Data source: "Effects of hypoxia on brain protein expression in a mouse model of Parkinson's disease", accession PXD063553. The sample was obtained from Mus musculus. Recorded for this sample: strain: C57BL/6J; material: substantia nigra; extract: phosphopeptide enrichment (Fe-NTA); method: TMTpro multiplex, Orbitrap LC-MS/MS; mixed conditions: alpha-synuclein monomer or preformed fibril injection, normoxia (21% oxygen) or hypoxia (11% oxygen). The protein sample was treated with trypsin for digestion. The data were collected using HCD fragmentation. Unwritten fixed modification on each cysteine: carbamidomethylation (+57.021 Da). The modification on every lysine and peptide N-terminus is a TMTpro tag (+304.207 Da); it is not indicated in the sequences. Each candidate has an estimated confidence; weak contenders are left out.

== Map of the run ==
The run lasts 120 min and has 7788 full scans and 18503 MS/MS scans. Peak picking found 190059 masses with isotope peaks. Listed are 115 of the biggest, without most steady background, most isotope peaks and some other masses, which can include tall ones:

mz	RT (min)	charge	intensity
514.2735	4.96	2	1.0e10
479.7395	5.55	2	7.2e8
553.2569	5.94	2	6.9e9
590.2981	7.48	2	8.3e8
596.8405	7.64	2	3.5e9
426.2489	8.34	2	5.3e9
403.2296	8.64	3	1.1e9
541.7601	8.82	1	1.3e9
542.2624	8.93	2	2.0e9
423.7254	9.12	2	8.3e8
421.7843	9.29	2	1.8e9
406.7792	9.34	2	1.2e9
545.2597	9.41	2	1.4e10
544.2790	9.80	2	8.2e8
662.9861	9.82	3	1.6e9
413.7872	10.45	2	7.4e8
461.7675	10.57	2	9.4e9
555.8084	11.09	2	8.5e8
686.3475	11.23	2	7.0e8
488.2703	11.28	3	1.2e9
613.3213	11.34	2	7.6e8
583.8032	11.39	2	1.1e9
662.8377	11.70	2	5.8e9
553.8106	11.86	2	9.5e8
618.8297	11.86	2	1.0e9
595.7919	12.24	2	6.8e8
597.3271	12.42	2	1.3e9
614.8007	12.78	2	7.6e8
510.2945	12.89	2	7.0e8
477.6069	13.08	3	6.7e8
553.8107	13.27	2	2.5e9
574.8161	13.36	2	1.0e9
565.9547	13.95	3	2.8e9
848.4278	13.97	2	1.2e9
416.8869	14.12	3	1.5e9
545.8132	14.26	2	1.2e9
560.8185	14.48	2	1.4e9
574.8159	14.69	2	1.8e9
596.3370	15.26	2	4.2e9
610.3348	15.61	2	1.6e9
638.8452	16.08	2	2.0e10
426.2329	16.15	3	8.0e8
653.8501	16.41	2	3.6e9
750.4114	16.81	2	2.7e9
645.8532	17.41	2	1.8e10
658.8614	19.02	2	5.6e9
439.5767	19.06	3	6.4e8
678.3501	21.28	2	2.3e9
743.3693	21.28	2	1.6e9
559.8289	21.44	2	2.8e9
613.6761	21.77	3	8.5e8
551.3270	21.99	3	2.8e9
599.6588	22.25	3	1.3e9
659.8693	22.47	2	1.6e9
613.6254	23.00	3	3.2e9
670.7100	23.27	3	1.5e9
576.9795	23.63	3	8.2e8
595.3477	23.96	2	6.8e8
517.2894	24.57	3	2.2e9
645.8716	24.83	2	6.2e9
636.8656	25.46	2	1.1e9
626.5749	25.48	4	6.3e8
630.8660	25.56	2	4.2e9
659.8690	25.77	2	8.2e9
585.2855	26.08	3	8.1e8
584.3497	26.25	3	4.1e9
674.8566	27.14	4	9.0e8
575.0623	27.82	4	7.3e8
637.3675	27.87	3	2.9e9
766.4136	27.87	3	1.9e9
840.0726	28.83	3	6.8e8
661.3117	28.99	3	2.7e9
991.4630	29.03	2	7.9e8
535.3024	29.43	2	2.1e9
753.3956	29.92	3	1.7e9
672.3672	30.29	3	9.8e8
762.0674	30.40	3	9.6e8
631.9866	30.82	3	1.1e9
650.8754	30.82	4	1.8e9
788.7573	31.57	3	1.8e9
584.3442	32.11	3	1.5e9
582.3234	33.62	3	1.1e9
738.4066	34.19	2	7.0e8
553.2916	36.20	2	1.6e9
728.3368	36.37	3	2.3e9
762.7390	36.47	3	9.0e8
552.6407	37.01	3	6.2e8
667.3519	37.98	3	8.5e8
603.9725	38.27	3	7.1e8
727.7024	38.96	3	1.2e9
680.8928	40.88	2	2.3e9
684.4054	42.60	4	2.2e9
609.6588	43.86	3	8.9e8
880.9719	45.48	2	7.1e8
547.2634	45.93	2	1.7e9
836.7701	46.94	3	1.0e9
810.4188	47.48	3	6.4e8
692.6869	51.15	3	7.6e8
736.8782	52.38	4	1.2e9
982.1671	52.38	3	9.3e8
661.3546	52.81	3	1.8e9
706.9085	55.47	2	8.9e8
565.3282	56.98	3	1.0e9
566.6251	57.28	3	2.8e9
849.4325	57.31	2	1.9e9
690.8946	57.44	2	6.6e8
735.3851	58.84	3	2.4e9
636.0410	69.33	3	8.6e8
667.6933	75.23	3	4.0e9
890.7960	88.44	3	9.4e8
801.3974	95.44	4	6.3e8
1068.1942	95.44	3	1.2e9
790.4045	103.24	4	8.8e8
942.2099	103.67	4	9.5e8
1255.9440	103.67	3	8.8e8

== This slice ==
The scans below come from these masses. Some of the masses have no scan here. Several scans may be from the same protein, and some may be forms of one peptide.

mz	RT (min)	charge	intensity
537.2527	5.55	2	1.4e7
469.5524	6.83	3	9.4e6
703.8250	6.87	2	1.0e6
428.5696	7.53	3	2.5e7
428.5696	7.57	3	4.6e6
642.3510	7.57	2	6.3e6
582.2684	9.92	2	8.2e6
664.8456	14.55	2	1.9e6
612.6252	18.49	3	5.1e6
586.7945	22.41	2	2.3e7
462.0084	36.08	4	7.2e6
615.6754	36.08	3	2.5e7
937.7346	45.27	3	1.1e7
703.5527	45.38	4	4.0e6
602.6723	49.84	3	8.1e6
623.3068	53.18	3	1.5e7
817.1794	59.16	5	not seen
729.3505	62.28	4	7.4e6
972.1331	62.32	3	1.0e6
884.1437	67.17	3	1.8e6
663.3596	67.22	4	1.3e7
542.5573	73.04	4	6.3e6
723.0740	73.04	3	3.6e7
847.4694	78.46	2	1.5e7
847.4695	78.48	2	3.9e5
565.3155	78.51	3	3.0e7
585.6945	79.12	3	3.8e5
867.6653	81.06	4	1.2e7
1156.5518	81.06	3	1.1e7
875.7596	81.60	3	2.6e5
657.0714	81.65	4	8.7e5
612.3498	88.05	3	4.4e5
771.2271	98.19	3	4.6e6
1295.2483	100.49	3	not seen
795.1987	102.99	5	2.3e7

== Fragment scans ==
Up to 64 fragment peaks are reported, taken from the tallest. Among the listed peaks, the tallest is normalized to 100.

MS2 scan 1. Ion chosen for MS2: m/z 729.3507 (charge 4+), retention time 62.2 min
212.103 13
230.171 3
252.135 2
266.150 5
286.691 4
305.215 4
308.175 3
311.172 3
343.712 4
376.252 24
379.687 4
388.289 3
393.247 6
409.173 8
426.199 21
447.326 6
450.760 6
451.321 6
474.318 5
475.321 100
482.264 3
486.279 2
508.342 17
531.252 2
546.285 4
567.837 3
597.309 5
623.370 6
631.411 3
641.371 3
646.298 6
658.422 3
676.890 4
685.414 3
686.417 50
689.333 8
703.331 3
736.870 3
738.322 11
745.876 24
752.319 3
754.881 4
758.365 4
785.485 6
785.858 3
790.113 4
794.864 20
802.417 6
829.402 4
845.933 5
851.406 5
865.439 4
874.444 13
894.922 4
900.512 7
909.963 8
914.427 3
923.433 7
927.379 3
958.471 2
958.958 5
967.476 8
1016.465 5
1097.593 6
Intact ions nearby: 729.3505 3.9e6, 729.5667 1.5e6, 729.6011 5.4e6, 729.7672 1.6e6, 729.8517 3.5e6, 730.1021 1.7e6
Ions assigned: 451.321 y1, 508.342 y2, 623.370 y3, 531.252 y6 2+, 646.298 y8 2+, 376.252 b1, 475.321 b2, 686.417 b4, 785.485 b5, 900.512 b6, 482.264 y6-H3PO4 2+, 597.309 y8-H3PO4 2+, 738.322 y10-H3PO4 2+, 794.864 y11-H3PO4 2+, 851.406 y12-H3PO4 2+, 894.922 y13-H3PO4 2+, 923.433 y14-H3PO4 2+, 958.958 y15-H3PO4 2+, 1016.465 y16-H3PO4 2+, 1097.593 b9-H2O, 447.326 a2, 658.422 a4, 212.103 PN internal, 311.172 VPN internal, 426.199 PNVD internal, 305.215 intact tag
Putative peptide: AVPNVDAGSIIS[Phospho]DTERS[Phospho]DDGK
Posterior probability: 95%
Protein: Neurobeachin (Nbea, Q9EPN1)

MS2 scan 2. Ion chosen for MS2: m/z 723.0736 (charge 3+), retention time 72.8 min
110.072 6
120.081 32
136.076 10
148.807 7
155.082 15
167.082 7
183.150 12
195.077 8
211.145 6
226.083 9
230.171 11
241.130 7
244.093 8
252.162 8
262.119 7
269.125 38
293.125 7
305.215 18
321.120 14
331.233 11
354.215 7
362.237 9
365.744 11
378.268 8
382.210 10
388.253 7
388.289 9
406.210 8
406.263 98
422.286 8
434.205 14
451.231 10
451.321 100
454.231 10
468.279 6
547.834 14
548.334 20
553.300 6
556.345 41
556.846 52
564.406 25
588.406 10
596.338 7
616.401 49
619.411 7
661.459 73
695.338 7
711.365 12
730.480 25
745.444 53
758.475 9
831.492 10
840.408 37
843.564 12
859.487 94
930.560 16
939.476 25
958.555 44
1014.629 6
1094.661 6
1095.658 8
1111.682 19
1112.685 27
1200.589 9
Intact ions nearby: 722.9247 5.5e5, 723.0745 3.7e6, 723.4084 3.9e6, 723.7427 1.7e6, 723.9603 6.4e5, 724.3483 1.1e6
Ions assigned: 451.321 y1, 564.406 y2, 661.459 y3, 331.233 y3 2+, 406.263 b1, 616.401 b3, 745.444 b4, 859.487 b5, 958.555 b6, 730.480 y4-H3PO4, 365.744 y4-H3PO4 2+, 843.564 y5-H3PO4, 422.286 y5-H3PO4 2+, 1014.629 y7-H3PO4, 1111.682 y8-H3PO4, 556.345 y8-H3PO4 2+, 378.268 a1, 588.406 a3, 831.492 a5, 930.560 a6, 155.082 PG internal, 183.150 PL-CO internal, 211.145 PL internal, 226.083 EN-H2O internal, 244.093 EN internal, 269.125 PGN internal, 382.210 PGNL internal, 454.231 PLEN internal, 553.300 PLENV internal, 305.215 intact tag, 556.846 y8-H3PO4 2+ iso1
Putative peptide: TPLENVPGNLS[Phospho]PIK
Posterior probability: 99%
Protein: Neurobeachin (Nbea, Q9EPN1)

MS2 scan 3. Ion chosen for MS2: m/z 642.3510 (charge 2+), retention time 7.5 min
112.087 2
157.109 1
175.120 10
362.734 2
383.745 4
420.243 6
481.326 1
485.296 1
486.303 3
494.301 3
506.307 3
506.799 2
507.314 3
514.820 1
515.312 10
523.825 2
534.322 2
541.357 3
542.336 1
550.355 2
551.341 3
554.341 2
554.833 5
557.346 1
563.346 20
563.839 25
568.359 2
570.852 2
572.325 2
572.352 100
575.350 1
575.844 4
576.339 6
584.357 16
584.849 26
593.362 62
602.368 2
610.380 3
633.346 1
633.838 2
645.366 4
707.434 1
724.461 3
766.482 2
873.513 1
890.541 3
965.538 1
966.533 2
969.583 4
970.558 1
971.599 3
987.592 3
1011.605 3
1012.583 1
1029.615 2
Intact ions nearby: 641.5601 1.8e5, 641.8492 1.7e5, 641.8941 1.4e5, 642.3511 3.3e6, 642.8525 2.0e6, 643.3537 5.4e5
Ions assigned: 175.120 y1, 541.357 y4, 420.243 b1, 576.339 b2, 157.109 y1-H2O, 610.380 y5-H3PO4, 766.482 y6-H3PO4, 383.745 y6-H3PO4 2+, 645.366 b3-H3PO4, 1011.605 b6-H3PO4, 506.307 b6-H3PO4 2+, 593.362 precursor-H3PO4 2+, 633.346 precursor-H2O 2+, 633.838 precursor-NH3 2+, 112.087 imm R-NH3
Putative peptide: DRS[Phospho]PLRR
Posterior probability: 95%
Protein: RNA-binding protein 14 (Rbm14, Q8C2Q3) (or a close relative)

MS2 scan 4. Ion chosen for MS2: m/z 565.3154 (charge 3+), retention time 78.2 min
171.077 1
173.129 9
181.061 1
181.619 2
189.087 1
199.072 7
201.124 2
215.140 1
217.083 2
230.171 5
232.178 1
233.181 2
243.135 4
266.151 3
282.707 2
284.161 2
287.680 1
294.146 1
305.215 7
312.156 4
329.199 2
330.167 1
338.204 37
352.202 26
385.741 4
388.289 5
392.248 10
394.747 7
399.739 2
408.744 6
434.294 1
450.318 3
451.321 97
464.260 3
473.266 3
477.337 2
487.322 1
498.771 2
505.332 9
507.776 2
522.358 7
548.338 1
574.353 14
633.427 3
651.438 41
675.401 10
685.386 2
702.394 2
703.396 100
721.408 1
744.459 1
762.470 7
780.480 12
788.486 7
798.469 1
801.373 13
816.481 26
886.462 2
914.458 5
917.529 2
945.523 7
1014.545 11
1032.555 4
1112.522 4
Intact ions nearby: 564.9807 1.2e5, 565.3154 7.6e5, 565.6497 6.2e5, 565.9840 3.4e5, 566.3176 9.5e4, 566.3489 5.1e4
Ions assigned: 451.321 y1, 282.707 y2 2+, 651.438 y3, 780.480 y4, 392.248 b1, 505.332 b2, 801.373 b4, 914.458 b5, 434.294 y1-NH3, 633.427 y3-H2O, 762.470 y4-H2O, 487.322 b2-H2O, 574.353 b3-H3PO4, 703.396 b4-H3PO4, 816.481 b5-H3PO4, 945.523 b6-H3PO4, 1032.555 b7-H3PO4, 1112.522 b7-H2O, 477.337 a2, 886.462 a5, 173.129 SL-CO internal, 189.087 ES-CO internal, 199.072 ES-H2O internal, 201.124 SL internal, 215.140 EL-CO internal, 217.083 ES internal, 243.135 EL internal, 312.156 LES-H2O internal, 330.167 LES internal, 305.215 intact tag
Putative peptide: SLS[Phospho]ELESLK
Posterior probability: 99%
Protein: Oxysterol-binding protein 1 (Osbp, Q3B7Z2)

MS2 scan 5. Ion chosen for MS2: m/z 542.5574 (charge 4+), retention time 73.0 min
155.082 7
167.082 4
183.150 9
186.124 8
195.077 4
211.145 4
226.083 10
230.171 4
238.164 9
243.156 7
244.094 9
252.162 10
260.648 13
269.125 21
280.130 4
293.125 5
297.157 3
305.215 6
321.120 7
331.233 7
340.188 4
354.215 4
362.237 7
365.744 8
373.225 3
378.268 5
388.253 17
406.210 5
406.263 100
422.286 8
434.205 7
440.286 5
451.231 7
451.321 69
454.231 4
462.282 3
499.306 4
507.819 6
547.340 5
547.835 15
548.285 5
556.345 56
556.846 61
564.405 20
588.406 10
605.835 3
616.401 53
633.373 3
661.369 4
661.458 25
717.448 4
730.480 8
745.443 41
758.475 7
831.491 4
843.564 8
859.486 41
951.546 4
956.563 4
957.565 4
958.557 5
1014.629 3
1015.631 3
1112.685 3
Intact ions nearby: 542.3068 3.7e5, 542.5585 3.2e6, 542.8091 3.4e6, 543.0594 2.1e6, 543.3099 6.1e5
Same neutral mass as scan 2, in a different charge state and at about the same time. Recurring here: scan 2's b3, b4, b5, b6, y1, y2, y3 and y3 2+.
Ions assigned: 451.321 y1, 564.405 y2, 661.458 y3, 331.233 y3 2+, 406.263 b1, 616.401 b3, 745.443 b4, 859.486 b5, 958.557 b6, 730.480 y4-H3PO4, 365.744 y4-H3PO4 2+, 843.564 y5-H3PO4, 422.286 y5-H3PO4 2+, 1014.629 y7-H3PO4, 507.819 y7-H3PO4 2+, 556.345 y8-H3PO4 2+, 378.268 a1, 588.406 a3, 717.448 a4, 831.491 a5, 155.082 PG internal, 183.150 PL-CO internal, 211.145 PL internal, 226.083 EN-H2O internal, 244.094 EN internal, 269.125 PGN internal, 340.188 PLE internal, 454.231 PLEN internal, 305.215 intact tag, 556.846 y8-H3PO4 2+ iso1, 1015.631 y7-H3PO4 iso1
Putative peptide: TPLENVPGNLS[Phospho]PIK
Posterior probability: 99%
Protein: Neurobeachin (Nbea, Q9EPN1)

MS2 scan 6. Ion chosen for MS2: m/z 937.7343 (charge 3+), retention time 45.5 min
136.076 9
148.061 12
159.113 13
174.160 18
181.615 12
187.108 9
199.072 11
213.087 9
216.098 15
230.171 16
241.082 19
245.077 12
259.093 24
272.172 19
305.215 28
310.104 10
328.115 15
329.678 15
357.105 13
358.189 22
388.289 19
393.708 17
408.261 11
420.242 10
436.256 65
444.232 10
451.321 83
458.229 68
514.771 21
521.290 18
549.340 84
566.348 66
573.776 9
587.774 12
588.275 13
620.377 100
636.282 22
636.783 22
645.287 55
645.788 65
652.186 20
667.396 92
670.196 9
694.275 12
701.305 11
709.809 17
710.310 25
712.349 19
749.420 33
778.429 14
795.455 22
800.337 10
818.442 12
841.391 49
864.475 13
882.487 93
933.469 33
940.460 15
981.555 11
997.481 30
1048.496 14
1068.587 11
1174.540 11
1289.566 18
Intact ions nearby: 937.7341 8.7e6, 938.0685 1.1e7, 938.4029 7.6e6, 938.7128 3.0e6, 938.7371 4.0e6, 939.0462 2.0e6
Ions assigned: 451.321 y1, 566.348 y2, 667.396 y3, 795.455 y4, 882.487 y5, 981.555 y6, 1068.587 y7, 436.256 b1, 549.340 b2, 620.377 b3, 749.420 b4, 778.429 y4-NH3, 864.475 y5-H2O, 712.349 y10-H2O 2+, 818.442 b5-H3PO4, 933.469 b6-H3PO4, 1048.496 b7-H3PO4, 408.261 a1, 159.113 SV-CO internal, 187.108 SV internal, 216.098 SQ internal, 241.082 EE-H2O internal, 245.077 DE internal, 259.093 EE internal, 305.215 intact tag
Putative peptide: MLAES[Phospho]DDS[Phospho]GDEESVSQTDK
Posterior probability: 98%
Protein: Oxysterol-binding protein 1 (Osbp, Q3B7Z2)

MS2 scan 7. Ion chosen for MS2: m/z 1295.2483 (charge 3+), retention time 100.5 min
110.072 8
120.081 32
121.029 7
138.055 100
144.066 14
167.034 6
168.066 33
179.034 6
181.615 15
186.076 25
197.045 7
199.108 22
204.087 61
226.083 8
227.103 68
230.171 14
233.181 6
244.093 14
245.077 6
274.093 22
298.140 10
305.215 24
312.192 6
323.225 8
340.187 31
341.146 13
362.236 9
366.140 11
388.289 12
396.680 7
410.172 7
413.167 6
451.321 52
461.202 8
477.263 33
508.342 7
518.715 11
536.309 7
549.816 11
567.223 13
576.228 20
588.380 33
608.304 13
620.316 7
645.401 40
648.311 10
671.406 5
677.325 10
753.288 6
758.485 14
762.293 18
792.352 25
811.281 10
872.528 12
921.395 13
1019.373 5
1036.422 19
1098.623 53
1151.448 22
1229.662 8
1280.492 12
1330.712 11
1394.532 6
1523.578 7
Ions assigned: 451.321 y1, 588.380 y2, 645.401 y3, 758.485 y4, 872.528 y5, 1098.623 y7, 549.816 y7 2+, 1229.662 y8, 1330.712 y9, 362.236 b1, 477.263 b2, 608.304 b3, 1019.373 b6, 677.325 b4-H3PO4, 792.352 b5-H3PO4, 921.395 b6-H3PO4, 1036.422 b7-H3PO4, 1151.448 b8-H3PO4, 1280.492 b9-H3PO4, 1394.532 b10-H3PO4, 1523.578 b11-H3PO4, 298.140 APE internal, 340.187 PEI internal, 341.146 PEN internal, 410.172 FFD internal, 413.167 DAPE internal, 648.311 PENLGH internal, 110.072 imm H, 120.081 imm F, 305.215 intact tag
Putative peptide: GDMS[Phospho]DEDDENEFFDAPEIITMPENLGHK
Posterior probability: 99%
Protein: Oxysterol-binding protein 1 (Osbp, Q3B7Z2)

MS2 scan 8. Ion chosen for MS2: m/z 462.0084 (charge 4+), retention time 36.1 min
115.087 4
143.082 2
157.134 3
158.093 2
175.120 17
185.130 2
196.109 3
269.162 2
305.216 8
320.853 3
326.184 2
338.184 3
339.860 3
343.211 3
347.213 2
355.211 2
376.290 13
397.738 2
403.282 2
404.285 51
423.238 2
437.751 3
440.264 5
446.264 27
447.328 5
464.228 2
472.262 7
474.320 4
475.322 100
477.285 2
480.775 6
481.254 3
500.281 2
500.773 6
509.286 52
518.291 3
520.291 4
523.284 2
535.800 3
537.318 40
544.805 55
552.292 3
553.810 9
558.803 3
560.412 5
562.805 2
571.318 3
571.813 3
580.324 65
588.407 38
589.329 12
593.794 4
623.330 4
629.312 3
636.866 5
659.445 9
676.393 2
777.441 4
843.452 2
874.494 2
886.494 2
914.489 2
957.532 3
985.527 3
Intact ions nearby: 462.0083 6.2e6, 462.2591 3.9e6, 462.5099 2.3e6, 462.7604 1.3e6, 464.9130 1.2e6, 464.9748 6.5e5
Ions assigned: 175.120 y1, 343.211 y3, 440.264 y4, 537.318 y5, 269.162 y5 2+, 347.213 y6 2+, 397.738 y7 2+, 446.264 y8 2+, 593.794 y11 2+, 629.312 y12 2+, 481.254 y14 3+, 404.285 b1, 475.322 b2, 588.407 b3, 659.445 b4, 158.093 y1-NH3, 326.184 y3-NH3, 423.238 y4-NH3, 520.291 y5-NH3, 676.393 y6-NH3, 777.441 y7-NH3, 874.494 y8-NH3, 437.751 y8-NH3 2+, 480.775 y9-H3PO4 2+, 509.286 y10-H3PO4 2+, 544.805 y11-H3PO4 2+, 580.324 y12-H3PO4 2+, 636.866 y13-H3PO4 2+, 376.290 a1, 447.328 a2, 560.412 a3, 115.087 AA-CO internal, 143.082 AA internal, 157.134 AL-CO internal, 185.130 AL internal, 355.211 PTR internal, 305.216 intact tag
Putative peptide: VALAAGS[Phospho]PTRPPPAR
Posterior probability: 99%
Protein: Apical junction component 1 homolog (Ajm1, A2AJA9)

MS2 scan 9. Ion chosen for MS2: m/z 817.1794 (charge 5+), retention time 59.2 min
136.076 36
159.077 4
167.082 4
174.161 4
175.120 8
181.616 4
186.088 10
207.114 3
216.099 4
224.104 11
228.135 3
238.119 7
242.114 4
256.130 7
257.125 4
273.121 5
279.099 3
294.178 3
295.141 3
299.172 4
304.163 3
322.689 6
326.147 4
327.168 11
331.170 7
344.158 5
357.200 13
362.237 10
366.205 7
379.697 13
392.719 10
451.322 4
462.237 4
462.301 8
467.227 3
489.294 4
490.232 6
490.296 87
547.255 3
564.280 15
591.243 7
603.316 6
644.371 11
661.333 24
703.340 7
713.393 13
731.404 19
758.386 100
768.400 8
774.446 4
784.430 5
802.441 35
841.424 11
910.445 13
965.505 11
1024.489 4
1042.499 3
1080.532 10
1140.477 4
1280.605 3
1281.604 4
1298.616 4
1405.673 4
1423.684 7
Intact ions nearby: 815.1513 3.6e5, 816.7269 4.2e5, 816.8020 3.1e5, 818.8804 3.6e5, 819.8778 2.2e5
Ions assigned: 175.120 y1, 304.163 y2, 467.227 y3, 564.280 y4, 661.333 y5, 331.170 y5 2+, 758.386 y6, 379.697 y6 2+, 1140.477 y9, 362.237 b1, 490.296 b2, 644.371 b4, 731.404 b5, 802.441 b6, 965.505 b7, 1080.532 b8, 1423.684 b12, 547.255 y4-NH3, 841.424 y7-H3PO4, 1042.499 y9-H3PO4, 1298.616 y12-H3PO4, 713.393 b5-H2O, 784.430 b6-H2O, 1405.673 b12-H2O, 462.301 a2, 774.446 a6, 159.077 SA internal, 186.088 GQ internal, 216.099 SQ internal, 224.104 PGS-H2O internal, 228.135 GAV internal, 238.119 PSA-H2O internal, 242.114 PGS internal, 256.130 PSA internal, 257.125 QGA internal, 273.121 SQG internal, 279.099 YD internal, 299.172 GAVA internal, 327.168 PSAA internal, 344.158 GTGQ internal, 490.232 PSAAY internal, 591.243 PGSAYD internal, 603.316 PSAAYL internal, 136.076 imm Y
Putative peptide: GQPGSAYDGTGQPSAAYLSMSQGAVANANST[Phospho]PPPYER
Posterior probability: 80%
Competing matches: GQPGSAYDGTGQPSAAYLSMSQGAVANANS[Phospho]TPPPYER (5%)
The fragments leave the site open.
Protein: RNA-binding protein 14 (Rbm14, Q8C2Q3)

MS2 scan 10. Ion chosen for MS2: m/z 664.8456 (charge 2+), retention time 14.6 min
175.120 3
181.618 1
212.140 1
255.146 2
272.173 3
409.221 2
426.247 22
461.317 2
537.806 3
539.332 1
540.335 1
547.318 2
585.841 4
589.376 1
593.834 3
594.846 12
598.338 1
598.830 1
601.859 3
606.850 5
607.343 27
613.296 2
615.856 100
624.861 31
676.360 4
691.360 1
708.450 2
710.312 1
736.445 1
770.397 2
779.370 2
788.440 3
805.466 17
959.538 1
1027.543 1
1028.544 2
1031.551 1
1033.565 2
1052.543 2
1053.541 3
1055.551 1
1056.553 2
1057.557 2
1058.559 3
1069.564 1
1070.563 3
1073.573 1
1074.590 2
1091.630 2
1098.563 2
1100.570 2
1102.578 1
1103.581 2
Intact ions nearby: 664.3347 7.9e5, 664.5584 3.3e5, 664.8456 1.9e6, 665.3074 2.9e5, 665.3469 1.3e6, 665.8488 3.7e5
Ions assigned: 175.120 y1, 272.173 y2, 426.247 y4, 461.317 b1, 589.376 b2, 736.445 b3, 255.146 y2-NH3, 409.221 y4-NH3, 770.397 y7-H3PO4, 805.466 b4-H3PO4, 959.538 b6-H3PO4, 708.450 a3, 615.856 precursor-H3PO4 2+
Putative peptide: RQFS[Phospho]PGPR
Posterior probability: 99%
Protein: Neurobeachin (Nbea, Q9EPN1)

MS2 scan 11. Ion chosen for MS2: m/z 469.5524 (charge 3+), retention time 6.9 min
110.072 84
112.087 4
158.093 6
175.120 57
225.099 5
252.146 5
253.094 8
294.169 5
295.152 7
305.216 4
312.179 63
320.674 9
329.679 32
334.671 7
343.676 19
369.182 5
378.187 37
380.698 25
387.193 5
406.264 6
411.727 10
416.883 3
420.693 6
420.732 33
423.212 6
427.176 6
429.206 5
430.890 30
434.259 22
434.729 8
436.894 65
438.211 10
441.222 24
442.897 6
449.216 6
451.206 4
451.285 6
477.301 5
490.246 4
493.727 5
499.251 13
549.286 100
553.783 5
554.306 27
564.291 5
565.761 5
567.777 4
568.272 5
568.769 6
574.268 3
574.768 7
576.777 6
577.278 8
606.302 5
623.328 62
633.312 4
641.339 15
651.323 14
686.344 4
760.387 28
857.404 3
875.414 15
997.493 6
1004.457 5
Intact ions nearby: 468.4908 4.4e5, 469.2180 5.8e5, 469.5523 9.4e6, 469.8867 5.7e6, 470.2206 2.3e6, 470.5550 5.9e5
Ions assigned: 175.120 y1, 312.179 y2, 441.222 y3, 554.306 y4, 434.259 b1, 549.286 b2, 686.344 b3, 343.676 b3 2+, 427.176 b4 2+, 158.093 y1-NH3, 294.169 y2-H2O, 295.152 y2-NH3, 423.212 y3-H2O, 623.328 y5-H3PO4, 760.387 y6-H3PO4, 380.698 y6-H3PO4 2+, 875.414 y7-H3PO4, 438.211 y7-H3PO4 2+, 334.671 b3-H2O 2+, 378.187 b4-H3PO4 2+, 434.729 b5-H3PO4 2+, 997.493 b6-H3PO4, 499.251 b6-H3PO4 2+, 567.777 b7-H3PO4 2+, 406.264 a1, 436.894 precursor-H3PO4 3+, 225.099 DH-CO internal, 253.094 DH internal, 110.072 imm H, 112.087 imm R-NH3, 305.216 intact tag
Putative peptide: EDHS[Phospho]LEHR
Posterior probability: 99%
Protein: Gamma-aminobutyric acid receptor-associated protein-like 2 (Gabarapl2, P60521)

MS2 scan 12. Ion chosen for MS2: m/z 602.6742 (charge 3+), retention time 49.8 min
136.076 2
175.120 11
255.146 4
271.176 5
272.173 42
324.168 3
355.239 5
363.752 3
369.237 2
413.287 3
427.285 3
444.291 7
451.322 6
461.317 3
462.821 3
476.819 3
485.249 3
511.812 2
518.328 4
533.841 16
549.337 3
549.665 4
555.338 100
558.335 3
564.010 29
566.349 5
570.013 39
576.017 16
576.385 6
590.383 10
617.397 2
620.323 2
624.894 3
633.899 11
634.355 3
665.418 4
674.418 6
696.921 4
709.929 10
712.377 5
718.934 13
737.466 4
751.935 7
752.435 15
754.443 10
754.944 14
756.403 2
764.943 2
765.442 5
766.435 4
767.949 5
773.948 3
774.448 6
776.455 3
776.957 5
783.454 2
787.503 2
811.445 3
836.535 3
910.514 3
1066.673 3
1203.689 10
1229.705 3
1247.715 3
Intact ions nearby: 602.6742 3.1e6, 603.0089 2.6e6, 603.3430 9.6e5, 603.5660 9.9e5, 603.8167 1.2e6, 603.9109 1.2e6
Ions assigned: 175.120 y1, 272.173 y2, 461.317 b1, 427.285 b5 2+, 476.819 b6 2+, 1066.673 b7, 533.841 b7 2+, 590.383 b8 2+, 633.899 b9 2+, 255.146 y2-NH3, 756.403 y7-H3PO4, 1247.715 y12-H3PO4, 271.176 b2-NH3 2+, 737.466 b4-NH3, 369.237 b4-NH3 2+, 836.535 b5-NH3, 624.894 b9-H2O 2+, 718.934 b11-H3PO4 2+, 570.013 precursor-H3PO4 3+
Putative peptide: RPPVVVNLSTS[Phospho]PR
Posterior probability: 95%
Protein: Apical junction component 1 homolog (Ajm1, A2AJA9)

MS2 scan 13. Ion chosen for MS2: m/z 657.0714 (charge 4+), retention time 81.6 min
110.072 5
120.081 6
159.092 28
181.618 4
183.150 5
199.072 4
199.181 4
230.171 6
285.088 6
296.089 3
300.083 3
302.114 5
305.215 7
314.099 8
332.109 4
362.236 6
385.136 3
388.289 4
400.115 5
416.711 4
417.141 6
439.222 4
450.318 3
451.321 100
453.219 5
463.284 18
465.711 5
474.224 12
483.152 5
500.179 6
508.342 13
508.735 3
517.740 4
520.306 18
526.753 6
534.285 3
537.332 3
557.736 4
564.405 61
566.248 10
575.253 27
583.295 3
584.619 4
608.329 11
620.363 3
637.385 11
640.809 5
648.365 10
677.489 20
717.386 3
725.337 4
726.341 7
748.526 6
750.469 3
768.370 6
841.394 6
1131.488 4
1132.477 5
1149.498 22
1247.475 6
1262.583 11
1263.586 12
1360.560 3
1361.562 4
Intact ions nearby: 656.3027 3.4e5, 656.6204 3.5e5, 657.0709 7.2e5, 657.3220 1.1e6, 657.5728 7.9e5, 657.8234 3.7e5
Ions assigned: 451.321 y1, 564.405 y2, 677.489 y3, 748.526 y4, 362.236 b1, 463.284 b2, 520.306 b3, 648.365 b4, 1247.475 b9, 1360.560 b10, 717.386 b5-H3PO4, 1149.498 b9-H3PO4, 1262.583 b10-H3PO4, 302.114 WD internal, 314.099 DDT-H2O internal, 332.109 DDT internal, 417.141 WDD internal, 159.092 imm W, 305.215 intact tag, 1263.586 b10-H3PO4 iso1, 1361.562 b10 iso1
Putative peptide: GTGQS[Phospho]DDSDIWDDTALIK
Posterior probability: 98%
Protein: Survival motor neuron protein (Smn1, P97801)

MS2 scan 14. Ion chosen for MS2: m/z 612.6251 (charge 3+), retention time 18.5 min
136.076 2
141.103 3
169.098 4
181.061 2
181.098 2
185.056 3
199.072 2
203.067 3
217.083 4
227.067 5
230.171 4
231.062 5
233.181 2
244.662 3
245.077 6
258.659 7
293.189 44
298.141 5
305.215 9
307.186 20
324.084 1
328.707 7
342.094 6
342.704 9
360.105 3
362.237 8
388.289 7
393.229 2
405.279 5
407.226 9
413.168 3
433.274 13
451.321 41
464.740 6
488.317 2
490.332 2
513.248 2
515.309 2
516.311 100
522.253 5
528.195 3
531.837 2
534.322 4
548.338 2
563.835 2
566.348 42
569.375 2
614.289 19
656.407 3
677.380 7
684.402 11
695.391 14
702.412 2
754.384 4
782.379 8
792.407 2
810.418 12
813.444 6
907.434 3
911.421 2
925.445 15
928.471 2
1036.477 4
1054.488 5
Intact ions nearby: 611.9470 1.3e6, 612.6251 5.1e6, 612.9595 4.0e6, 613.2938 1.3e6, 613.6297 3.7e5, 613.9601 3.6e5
Ions assigned: 451.321 y1, 566.348 y2, 695.391 y3, 810.418 y4, 925.445 y5, 1054.488 y6, 362.237 b1, 433.274 b2, 614.289 b3, 782.379 b5, 911.421 b6, 548.338 y2-H2O, 677.380 y3-H2O, 792.407 y4-H2O, 907.434 y5-H2O, 1036.477 y6-H2O, 516.311 b3-H3PO4, 684.402 b5-H3PO4, 813.444 b6-H3PO4, 928.471 b7-H3PO4, 405.279 a2, 754.384 a5, 141.103 PA-CO internal, 169.098 PA internal, 203.067 DD-CO internal, 217.083 ED-CO internal, 227.067 ED-H2O internal, 231.062 DD internal, 245.077 ED internal, 298.141 PAE internal, 342.094 EDD-H2O internal, 360.105 EDD internal, 413.168 PAED internal, 528.195 PAEDD internal, 305.215 intact tag
Putative peptide: GAT[Phospho]PAEDDEDK
Posterior probability: 99%
Protein: Elongation factor 1-delta (Eef1d, P57776)

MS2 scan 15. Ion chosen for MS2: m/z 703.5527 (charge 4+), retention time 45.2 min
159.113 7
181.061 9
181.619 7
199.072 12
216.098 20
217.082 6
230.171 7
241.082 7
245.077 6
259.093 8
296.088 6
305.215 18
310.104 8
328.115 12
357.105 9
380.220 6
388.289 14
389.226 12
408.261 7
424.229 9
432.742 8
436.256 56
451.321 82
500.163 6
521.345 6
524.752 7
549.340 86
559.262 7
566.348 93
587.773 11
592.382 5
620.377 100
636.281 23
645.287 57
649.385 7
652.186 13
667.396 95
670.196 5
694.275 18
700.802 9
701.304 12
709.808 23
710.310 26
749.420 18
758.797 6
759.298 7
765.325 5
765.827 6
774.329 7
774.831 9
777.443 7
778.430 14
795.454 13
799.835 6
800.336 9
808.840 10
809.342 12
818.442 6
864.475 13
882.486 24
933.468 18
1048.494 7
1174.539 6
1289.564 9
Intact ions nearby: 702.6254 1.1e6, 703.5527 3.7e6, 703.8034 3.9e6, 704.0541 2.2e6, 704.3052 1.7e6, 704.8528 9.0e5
Same neutral mass as scan 6, at another charge and at about the same time. Shared peaks include scan 6's b2, b3, b4, y1, y2, y3, y4 and y5.
Ions assigned: 451.321 y1, 566.348 y2, 667.396 y3, 795.454 y4, 882.486 y5, 436.256 b1, 549.340 b2, 620.377 b3, 749.420 b4, 649.385 y3-H2O, 777.443 y4-H2O, 778.430 y4-NH3, 389.226 y4-H2O 2+, 864.475 y5-H2O, 432.742 y5-H2O 2+, 818.442 b5-H3PO4, 933.468 b6-H3PO4, 1048.494 b7-H3PO4, 408.261 a1, 521.345 a2, 592.382 a3, 199.072 ES-H2O internal, 216.098 SQ internal, 217.082 ES internal, 241.082 EE-H2O internal, 245.077 DE internal, 259.093 EE internal, 305.215 intact tag
Putative peptide: MLAES[Phospho]DDS[Phospho]GDEESVSQTDK
Posterior probability: 95%
Protein: Oxysterol-binding protein 1 (Osbp, Q3B7Z2)

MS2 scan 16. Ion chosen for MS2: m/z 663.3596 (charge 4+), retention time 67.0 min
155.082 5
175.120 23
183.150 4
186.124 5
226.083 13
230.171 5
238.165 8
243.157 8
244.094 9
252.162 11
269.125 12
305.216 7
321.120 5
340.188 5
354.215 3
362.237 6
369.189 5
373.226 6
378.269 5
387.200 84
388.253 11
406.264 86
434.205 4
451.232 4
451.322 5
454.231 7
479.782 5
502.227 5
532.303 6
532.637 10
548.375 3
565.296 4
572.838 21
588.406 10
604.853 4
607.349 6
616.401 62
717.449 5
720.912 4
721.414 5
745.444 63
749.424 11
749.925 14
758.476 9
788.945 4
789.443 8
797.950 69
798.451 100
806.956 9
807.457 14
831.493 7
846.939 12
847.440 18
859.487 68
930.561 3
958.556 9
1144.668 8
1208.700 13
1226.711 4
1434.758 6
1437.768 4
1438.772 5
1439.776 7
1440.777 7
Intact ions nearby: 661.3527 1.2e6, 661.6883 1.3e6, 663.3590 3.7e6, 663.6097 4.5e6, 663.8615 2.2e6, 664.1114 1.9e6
Against scan 5, this peptide measures about 483.21 Da heavier. Shared peaks include scan 5's b1, b3, b4, b5 and b6. Moved by the same mass, divided by the ion's charge: that scan's y3 to 1144.668 (y7 here), y3 2+ to 572.838 (y7 2+ here).
Ions assigned: 175.120 y1, 387.200 y3, 502.227 y4, 1144.668 y7, 572.838 y7 2+, 846.939 y12 2+, 406.264 b1, 616.401 b3, 745.444 b4, 859.487 b5, 958.556 b6, 369.189 y3-H2O, 607.349 y8-H3PO4 2+, 720.912 y10-H3PO4 2+, 749.424 y11-H3PO4 2+, 797.950 y12-H3PO4 2+, 378.269 a1, 588.406 a3, 717.449 a4, 831.493 a5, 930.561 a6, 155.082 PG internal, 226.083 EN-H2O internal, 244.094 EN internal, 269.125 PGN internal, 340.188 PLE internal, 454.231 PLEN internal, 758.476 PIKD internal, 305.216 intact tag, 721.414 y10-H3PO4 2+ iso1, 749.925 y11-H3PO4 2+ iso1, 798.451 y12-H3PO4 2+ iso1, 847.440 y12 2+ iso1
Putative peptide: TPLENVPGNLS[Phospho]PIKDPDR
Posterior probability: 99%
Protein: Neurobeachin (Nbea, Q9EPN1)

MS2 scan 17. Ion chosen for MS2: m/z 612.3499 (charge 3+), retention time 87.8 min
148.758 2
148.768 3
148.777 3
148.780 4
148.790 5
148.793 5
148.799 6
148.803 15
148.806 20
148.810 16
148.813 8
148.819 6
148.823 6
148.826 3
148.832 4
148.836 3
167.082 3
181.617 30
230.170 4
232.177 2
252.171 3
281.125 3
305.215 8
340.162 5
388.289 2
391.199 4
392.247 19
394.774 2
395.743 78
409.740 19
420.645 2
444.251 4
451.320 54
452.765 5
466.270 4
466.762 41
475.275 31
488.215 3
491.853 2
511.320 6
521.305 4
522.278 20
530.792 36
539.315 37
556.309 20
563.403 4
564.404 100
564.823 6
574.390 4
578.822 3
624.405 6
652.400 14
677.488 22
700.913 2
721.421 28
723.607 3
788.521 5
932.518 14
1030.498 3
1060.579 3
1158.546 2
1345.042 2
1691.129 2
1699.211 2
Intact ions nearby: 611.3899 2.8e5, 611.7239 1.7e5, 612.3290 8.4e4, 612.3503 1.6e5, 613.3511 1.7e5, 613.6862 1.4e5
Ions assigned: 451.320 y1, 564.404 y2, 677.488 y3, 392.247 b1, 539.315 b2, 652.400 b3, 1030.498 b6, 1158.546 b7, 788.521 y4-NH3, 521.305 b2-H2O, 721.421 b4-H3PO4, 932.518 b6-H3PO4, 1060.579 b7-H3PO4, 511.320 a2, 624.405 a3, 340.162 PNQ internal, 305.215 intact tag
Putative peptide: SFLS[Phospho]PNQILK
Posterior probability: 99%
Protein: ATP synthase peripheral stalk subunit OSCP, mitochondrial (Atp5po, Q9DB20)

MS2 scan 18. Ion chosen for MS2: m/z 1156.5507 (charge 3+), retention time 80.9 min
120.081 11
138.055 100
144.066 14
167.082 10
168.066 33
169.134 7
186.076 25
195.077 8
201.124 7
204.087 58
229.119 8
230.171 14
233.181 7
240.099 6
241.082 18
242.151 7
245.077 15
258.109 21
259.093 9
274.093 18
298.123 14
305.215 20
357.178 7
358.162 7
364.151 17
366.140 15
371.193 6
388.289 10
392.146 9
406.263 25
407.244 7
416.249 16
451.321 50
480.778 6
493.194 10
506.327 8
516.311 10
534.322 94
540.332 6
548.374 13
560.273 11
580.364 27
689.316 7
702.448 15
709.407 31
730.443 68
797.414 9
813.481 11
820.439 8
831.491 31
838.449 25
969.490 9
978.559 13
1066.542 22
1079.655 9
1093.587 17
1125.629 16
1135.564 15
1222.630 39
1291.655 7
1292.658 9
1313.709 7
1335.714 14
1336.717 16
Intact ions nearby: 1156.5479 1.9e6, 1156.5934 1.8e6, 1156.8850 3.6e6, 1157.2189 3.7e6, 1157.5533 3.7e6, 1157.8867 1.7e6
Ions assigned: 451.321 y1, 580.364 y2, 709.407 y3, 838.449 y4, 969.490 y5, 1066.542 y6, 406.263 b1, 534.322 b2, 730.443 b4, 831.491 b5, 978.559 b6, 1093.587 b7, 1222.630 b8, 1335.714 b9, 820.439 y4-H2O, 1135.564 y7-H3PO4, 1291.655 y9-H3PO4, 516.311 b2-H2O, 813.481 b5-H2O, 506.327 a2, 702.448 a4, 201.124 VT internal, 229.119 EV internal, 240.099 QE-H2O internal, 241.082 EE-H2O internal, 242.151 IQ internal, 245.077 DE internal, 258.109 QE internal, 259.093 EE internal, 357.178 QEV internal, 358.162 DEI internal, 364.151 TFD internal, 371.193 EIQ internal, 392.146 FDE internal, 493.194 TFDE internal, 560.273 PVTFD internal, 689.316 PVTFDE internal, 120.081 imm F, 305.215 intact tag, 1292.658 y9-H3PO4 iso1, 1336.717 b9 iso1
Putative peptide: TQPVTFDEIQEVEEEGVS[Phospho]PMEEEK
Posterior probability: 99%
Protein: Uncharacterized protein C11orf96 homolog (Ag2, Q3UPL5)

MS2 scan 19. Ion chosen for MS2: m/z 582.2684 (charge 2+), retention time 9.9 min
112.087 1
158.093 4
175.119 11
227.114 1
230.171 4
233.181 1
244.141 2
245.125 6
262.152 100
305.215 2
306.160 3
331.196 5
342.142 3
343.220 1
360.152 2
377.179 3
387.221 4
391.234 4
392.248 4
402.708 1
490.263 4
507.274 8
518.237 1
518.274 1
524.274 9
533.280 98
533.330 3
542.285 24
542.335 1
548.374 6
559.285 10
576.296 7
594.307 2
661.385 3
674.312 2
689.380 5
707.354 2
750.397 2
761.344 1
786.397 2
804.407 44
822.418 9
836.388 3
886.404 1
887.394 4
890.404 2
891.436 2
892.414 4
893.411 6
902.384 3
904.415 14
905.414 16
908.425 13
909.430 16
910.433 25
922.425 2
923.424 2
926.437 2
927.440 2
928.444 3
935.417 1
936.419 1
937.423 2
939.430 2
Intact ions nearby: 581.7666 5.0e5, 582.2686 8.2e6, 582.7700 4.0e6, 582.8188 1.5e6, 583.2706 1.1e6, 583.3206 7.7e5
Ions assigned: 175.119 y1, 262.152 y2, 377.179 y3, 490.263 y4, 392.248 b1, 507.274 b2, 902.384 b5, 158.093 y1-NH3, 244.141 y2-H2O, 245.125 y2-NH3, 360.152 y3-NH3, 559.285 y5-H3PO4, 674.312 y6-H3PO4, 576.296 b3-H3PO4, 689.380 b4-H3PO4, 804.407 b5-H3PO4, 891.436 b6-H3PO4, 533.280 precursor-H3PO4 2+, 112.087 imm R-NH3, 305.215 intact tag
Putative peptide: SDS[Phospho]LDSR
Posterior probability: 98%
Protein: G-protein coupled receptor 62 (Gpr62, Q80UC6)

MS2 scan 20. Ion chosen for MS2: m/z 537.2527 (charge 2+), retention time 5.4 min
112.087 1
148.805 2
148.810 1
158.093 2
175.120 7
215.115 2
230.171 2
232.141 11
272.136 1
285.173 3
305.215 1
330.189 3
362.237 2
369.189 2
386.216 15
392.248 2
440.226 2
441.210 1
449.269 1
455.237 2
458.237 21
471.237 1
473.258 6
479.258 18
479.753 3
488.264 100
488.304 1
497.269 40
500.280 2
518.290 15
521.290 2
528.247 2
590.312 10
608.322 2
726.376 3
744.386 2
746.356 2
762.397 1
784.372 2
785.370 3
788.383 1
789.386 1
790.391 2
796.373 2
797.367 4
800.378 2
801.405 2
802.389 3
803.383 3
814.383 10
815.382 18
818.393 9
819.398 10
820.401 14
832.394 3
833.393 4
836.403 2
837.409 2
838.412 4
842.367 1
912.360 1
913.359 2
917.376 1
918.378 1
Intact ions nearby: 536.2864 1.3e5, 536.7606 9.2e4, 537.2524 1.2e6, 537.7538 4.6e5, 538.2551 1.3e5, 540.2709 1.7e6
Ions assigned: 175.120 y1, 232.141 y2, 458.237 y4, 362.237 b1, 449.269 b2, 842.367 b5, 158.093 y1-NH3, 215.115 y2-NH3, 440.226 y4-H2O, 441.210 y4-NH3, 518.290 b3-H3PO4, 744.386 b5-H3PO4, 801.405 b6-H3PO4, 488.264 precursor-H3PO4 2+, 528.247 precursor-H2O 2+, 112.087 imm R-NH3, 305.215 intact tag
Putative peptide: GSS[Phospho]PEGR
Posterior probability: 99%
Protein: Apical junction component 1 homolog (Ajm1, A2AJA9)

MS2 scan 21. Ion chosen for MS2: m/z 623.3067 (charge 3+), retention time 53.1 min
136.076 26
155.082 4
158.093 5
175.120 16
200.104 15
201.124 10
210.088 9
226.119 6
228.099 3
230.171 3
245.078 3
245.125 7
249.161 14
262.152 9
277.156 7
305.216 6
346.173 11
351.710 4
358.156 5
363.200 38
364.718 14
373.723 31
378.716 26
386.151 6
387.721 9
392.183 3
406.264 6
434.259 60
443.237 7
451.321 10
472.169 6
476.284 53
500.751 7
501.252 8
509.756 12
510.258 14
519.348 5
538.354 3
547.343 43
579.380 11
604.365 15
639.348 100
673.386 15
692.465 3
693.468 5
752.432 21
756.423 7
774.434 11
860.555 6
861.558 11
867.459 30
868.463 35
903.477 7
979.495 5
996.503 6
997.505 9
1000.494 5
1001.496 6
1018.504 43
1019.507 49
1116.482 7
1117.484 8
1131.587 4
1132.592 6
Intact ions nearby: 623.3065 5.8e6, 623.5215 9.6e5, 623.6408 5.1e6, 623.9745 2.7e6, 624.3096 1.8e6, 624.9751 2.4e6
Ions assigned: 175.120 y1, 262.152 y2, 363.200 y3, 476.284 y4, 639.348 y5, 752.432 y6, 867.459 y7, 996.503 y8, 434.259 b1, 547.343 b2, 604.365 b3, 1116.482 b7, 158.093 y1-NH3, 245.125 y2-NH3, 346.173 y3-NH3, 673.386 b4-H3PO4, 774.434 b5-H3PO4, 903.477 b6-H3PO4, 1018.504 b7-H3PO4, 1131.587 b8-H3PO4, 406.264 a1, 519.348 a2, 245.078 ED internal, 249.161 IY-CO internal, 277.156 IY internal, 392.183 DIY internal, 136.076 imm Y, 305.216 intact tag, 1019.507 b7-H3PO4 iso1, 1117.484 b7 iso1
Putative peptide: ELGS[Phospho]TEDIYITSR
Posterior probability: 80%
Competing matches: ELGST[Phospho]EDIYITSR (20%)
The fragments leave the site open.
Protein: Disheveled-associated activator of morphogenesis 2 (Daam2, Q80U19)

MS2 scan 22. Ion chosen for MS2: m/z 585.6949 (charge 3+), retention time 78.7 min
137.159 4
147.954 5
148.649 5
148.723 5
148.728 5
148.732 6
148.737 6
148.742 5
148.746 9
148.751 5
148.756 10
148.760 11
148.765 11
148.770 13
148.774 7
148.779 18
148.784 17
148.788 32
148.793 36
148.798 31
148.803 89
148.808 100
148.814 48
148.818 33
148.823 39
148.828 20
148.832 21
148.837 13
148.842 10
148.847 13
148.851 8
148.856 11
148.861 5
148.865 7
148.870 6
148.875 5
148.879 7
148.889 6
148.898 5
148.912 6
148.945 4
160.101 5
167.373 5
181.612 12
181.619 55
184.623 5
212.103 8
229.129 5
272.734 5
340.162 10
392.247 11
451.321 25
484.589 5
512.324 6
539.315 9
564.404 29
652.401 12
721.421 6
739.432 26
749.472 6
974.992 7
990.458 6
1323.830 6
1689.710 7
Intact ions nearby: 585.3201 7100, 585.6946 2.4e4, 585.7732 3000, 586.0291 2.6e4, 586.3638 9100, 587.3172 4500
Against scan 17, this peptide measures about 79.97 Da lighter. The peaks in common include that scan's b1, b2, b3, y1 and y2.
Ions assigned: 451.321 y1, 564.404 y2, 392.247 b1, 539.315 b2, 652.401 b3, 739.432 b4, 721.421 b4-H2O
Putative peptide: SFLSPNQILK
Posterior probability: 85%
Protein: ATP synthase peripheral stalk subunit OSCP, mitochondrial (Atp5po, Q9DB20)

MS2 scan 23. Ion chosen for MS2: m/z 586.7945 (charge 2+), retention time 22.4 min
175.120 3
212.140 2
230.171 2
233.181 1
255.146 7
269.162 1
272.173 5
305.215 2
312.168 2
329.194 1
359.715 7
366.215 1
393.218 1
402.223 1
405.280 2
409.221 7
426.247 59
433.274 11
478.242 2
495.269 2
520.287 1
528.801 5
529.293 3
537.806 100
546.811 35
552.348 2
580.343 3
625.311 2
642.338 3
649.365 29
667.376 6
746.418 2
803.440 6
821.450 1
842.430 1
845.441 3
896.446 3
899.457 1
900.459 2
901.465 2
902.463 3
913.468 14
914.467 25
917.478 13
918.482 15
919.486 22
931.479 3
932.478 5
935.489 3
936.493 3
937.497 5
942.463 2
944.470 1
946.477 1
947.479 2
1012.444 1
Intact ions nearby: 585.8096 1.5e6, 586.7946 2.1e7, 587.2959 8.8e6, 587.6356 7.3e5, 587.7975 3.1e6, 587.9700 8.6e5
Against scan 10, the neutral mass is about 156.10 Da lighter. Shared peaks include scan 10's y1, y2 and y4. Moved by the same mass: scan 10's b2 to 433.274 (b1 here), b3 to 580.343 (b2 here).
Ions assigned: 175.120 y1, 272.173 y2, 329.194 y3, 426.247 y4, 433.274 b1, 580.343 b2, 255.146 y2-NH3, 312.168 y3-NH3, 409.221 y4-NH3, 495.269 y5-H3PO4, 642.338 y6-H3PO4, 649.365 b3-H3PO4, 746.418 b4-H3PO4, 803.440 b5-H3PO4, 405.280 a1, 552.348 a2, 537.806 precursor-H3PO4 2+, 305.215 intact tag
Putative peptide: QFS[Phospho]PGPR
Posterior probability: 99%
Protein: Neurobeachin (Nbea, Q9EPN1)

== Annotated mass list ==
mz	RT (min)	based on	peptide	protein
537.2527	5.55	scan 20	GSS[Phospho]PEGR	Ajm1
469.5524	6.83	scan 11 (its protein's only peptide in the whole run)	EDHS[Phospho]LEHR	Gabarapl2 (rests on one peptide)
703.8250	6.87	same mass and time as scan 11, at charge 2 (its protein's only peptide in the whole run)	EDHS[Phospho]LEHR	Gabarapl2 (rests on one peptide)
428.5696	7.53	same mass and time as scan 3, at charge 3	DRS[Phospho]PLRR	Rbm14 (or a close relative)
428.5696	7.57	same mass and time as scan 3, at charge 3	DRS[Phospho]PLRR	Rbm14 (or a close relative)
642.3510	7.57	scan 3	DRS[Phospho]PLRR	Rbm14 (or a close relative)
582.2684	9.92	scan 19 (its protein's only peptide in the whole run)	SDS[Phospho]LDSR	Gpr62 (rests on one peptide)
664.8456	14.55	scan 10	RQFS[Phospho]PGPR	Nbea
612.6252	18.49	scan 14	GAT[Phospho]PAEDDEDK	Eef1d
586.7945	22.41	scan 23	QFS[Phospho]PGPR	Nbea
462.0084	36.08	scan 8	VALAAGS[Phospho]PTRPPPAR	Ajm1
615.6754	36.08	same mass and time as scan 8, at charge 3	VALAAGS[Phospho]PTRPPPAR	Ajm1
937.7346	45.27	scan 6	MLAES[Phospho]DDS[Phospho]GDEESVSQTDK	Osbp
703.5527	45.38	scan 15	MLAES[Phospho]DDS[Phospho]GDEESVSQTDK	Osbp
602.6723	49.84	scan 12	RPPVVVNLSTS[Phospho]PR	Ajm1
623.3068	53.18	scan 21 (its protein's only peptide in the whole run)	ELGS[Phospho]TEDIYITSR (site uncertain)	Daam2 (rests on one peptide)
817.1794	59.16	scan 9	GQPGSAYDGTGQPSAAYLSMSQGAVANANST[Phospho]PPPYER (site uncertain)	Rbm14
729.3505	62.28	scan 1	AVPNVDAGSIIS[Phospho]DTERS[Phospho]DDGK	Nbea
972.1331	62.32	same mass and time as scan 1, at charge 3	AVPNVDAGSIIS[Phospho]DTERS[Phospho]DDGK	Nbea
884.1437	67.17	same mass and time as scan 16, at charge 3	TPLENVPGNLS[Phospho]PIKDPDR	Nbea
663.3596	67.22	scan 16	TPLENVPGNLS[Phospho]PIKDPDR	Nbea
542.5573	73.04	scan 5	TPLENVPGNLS[Phospho]PIK	Nbea
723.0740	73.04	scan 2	TPLENVPGNLS[Phospho]PIK	Nbea
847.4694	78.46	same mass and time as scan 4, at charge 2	SLS[Phospho]ELESLK	Osbp
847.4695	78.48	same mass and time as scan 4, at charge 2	SLS[Phospho]ELESLK	Osbp
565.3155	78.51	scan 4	SLS[Phospho]ELESLK	Osbp
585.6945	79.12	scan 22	SFLSPNQILK	Atp5po
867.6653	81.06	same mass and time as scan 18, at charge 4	TQPVTFDEIQEVEEEGVS[Phospho]PMEEEK	Ag2
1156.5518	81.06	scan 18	TQPVTFDEIQEVEEEGVS[Phospho]PMEEEK	Ag2
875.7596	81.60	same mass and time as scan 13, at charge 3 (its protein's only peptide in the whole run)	GTGQS[Phospho]DDSDIWDDTALIK	Smn1 (rests on one peptide)
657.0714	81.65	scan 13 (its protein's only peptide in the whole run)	GTGQS[Phospho]DDSDIWDDTALIK	Smn1 (rests on one peptide)
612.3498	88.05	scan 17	SFLS[Phospho]PNQILK	Atp5po
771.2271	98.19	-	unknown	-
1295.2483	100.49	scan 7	GDMS[Phospho]DEDDENEFFDAPEIITMPENLGHK	Osbp
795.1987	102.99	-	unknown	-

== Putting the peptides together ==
- Scans 1, 2, 5, 10, 16 and 23: 5 peptides of Neurobeachin (Nbea, Q9EPN1). These scans cover residues 1241-1261, 1308-1315 and 1509-1526 of its 2936 residues.
- Scans 3 and 9: 2 peptides of RNA-binding protein 14 (Rbm14, Q8C2Q3). These scans cover residues 213-219 and 542-578 of its 669 residues. 1 of the peptides could also come from a close relative.
- Scans 4, 6, 7 and 15: 3 peptides of Oxysterol-binding protein 1 (Osbp, Q3B7Z2). These scans cover residues 184-202, 236-244 and 346-373 of its 805 residues.
- Scans 8, 12 and 20: 3 peptides of Apical junction component 1 homolog (Ajm1, A2AJA9). These scans cover residues 482-501 and 848-862 of its 974 residues.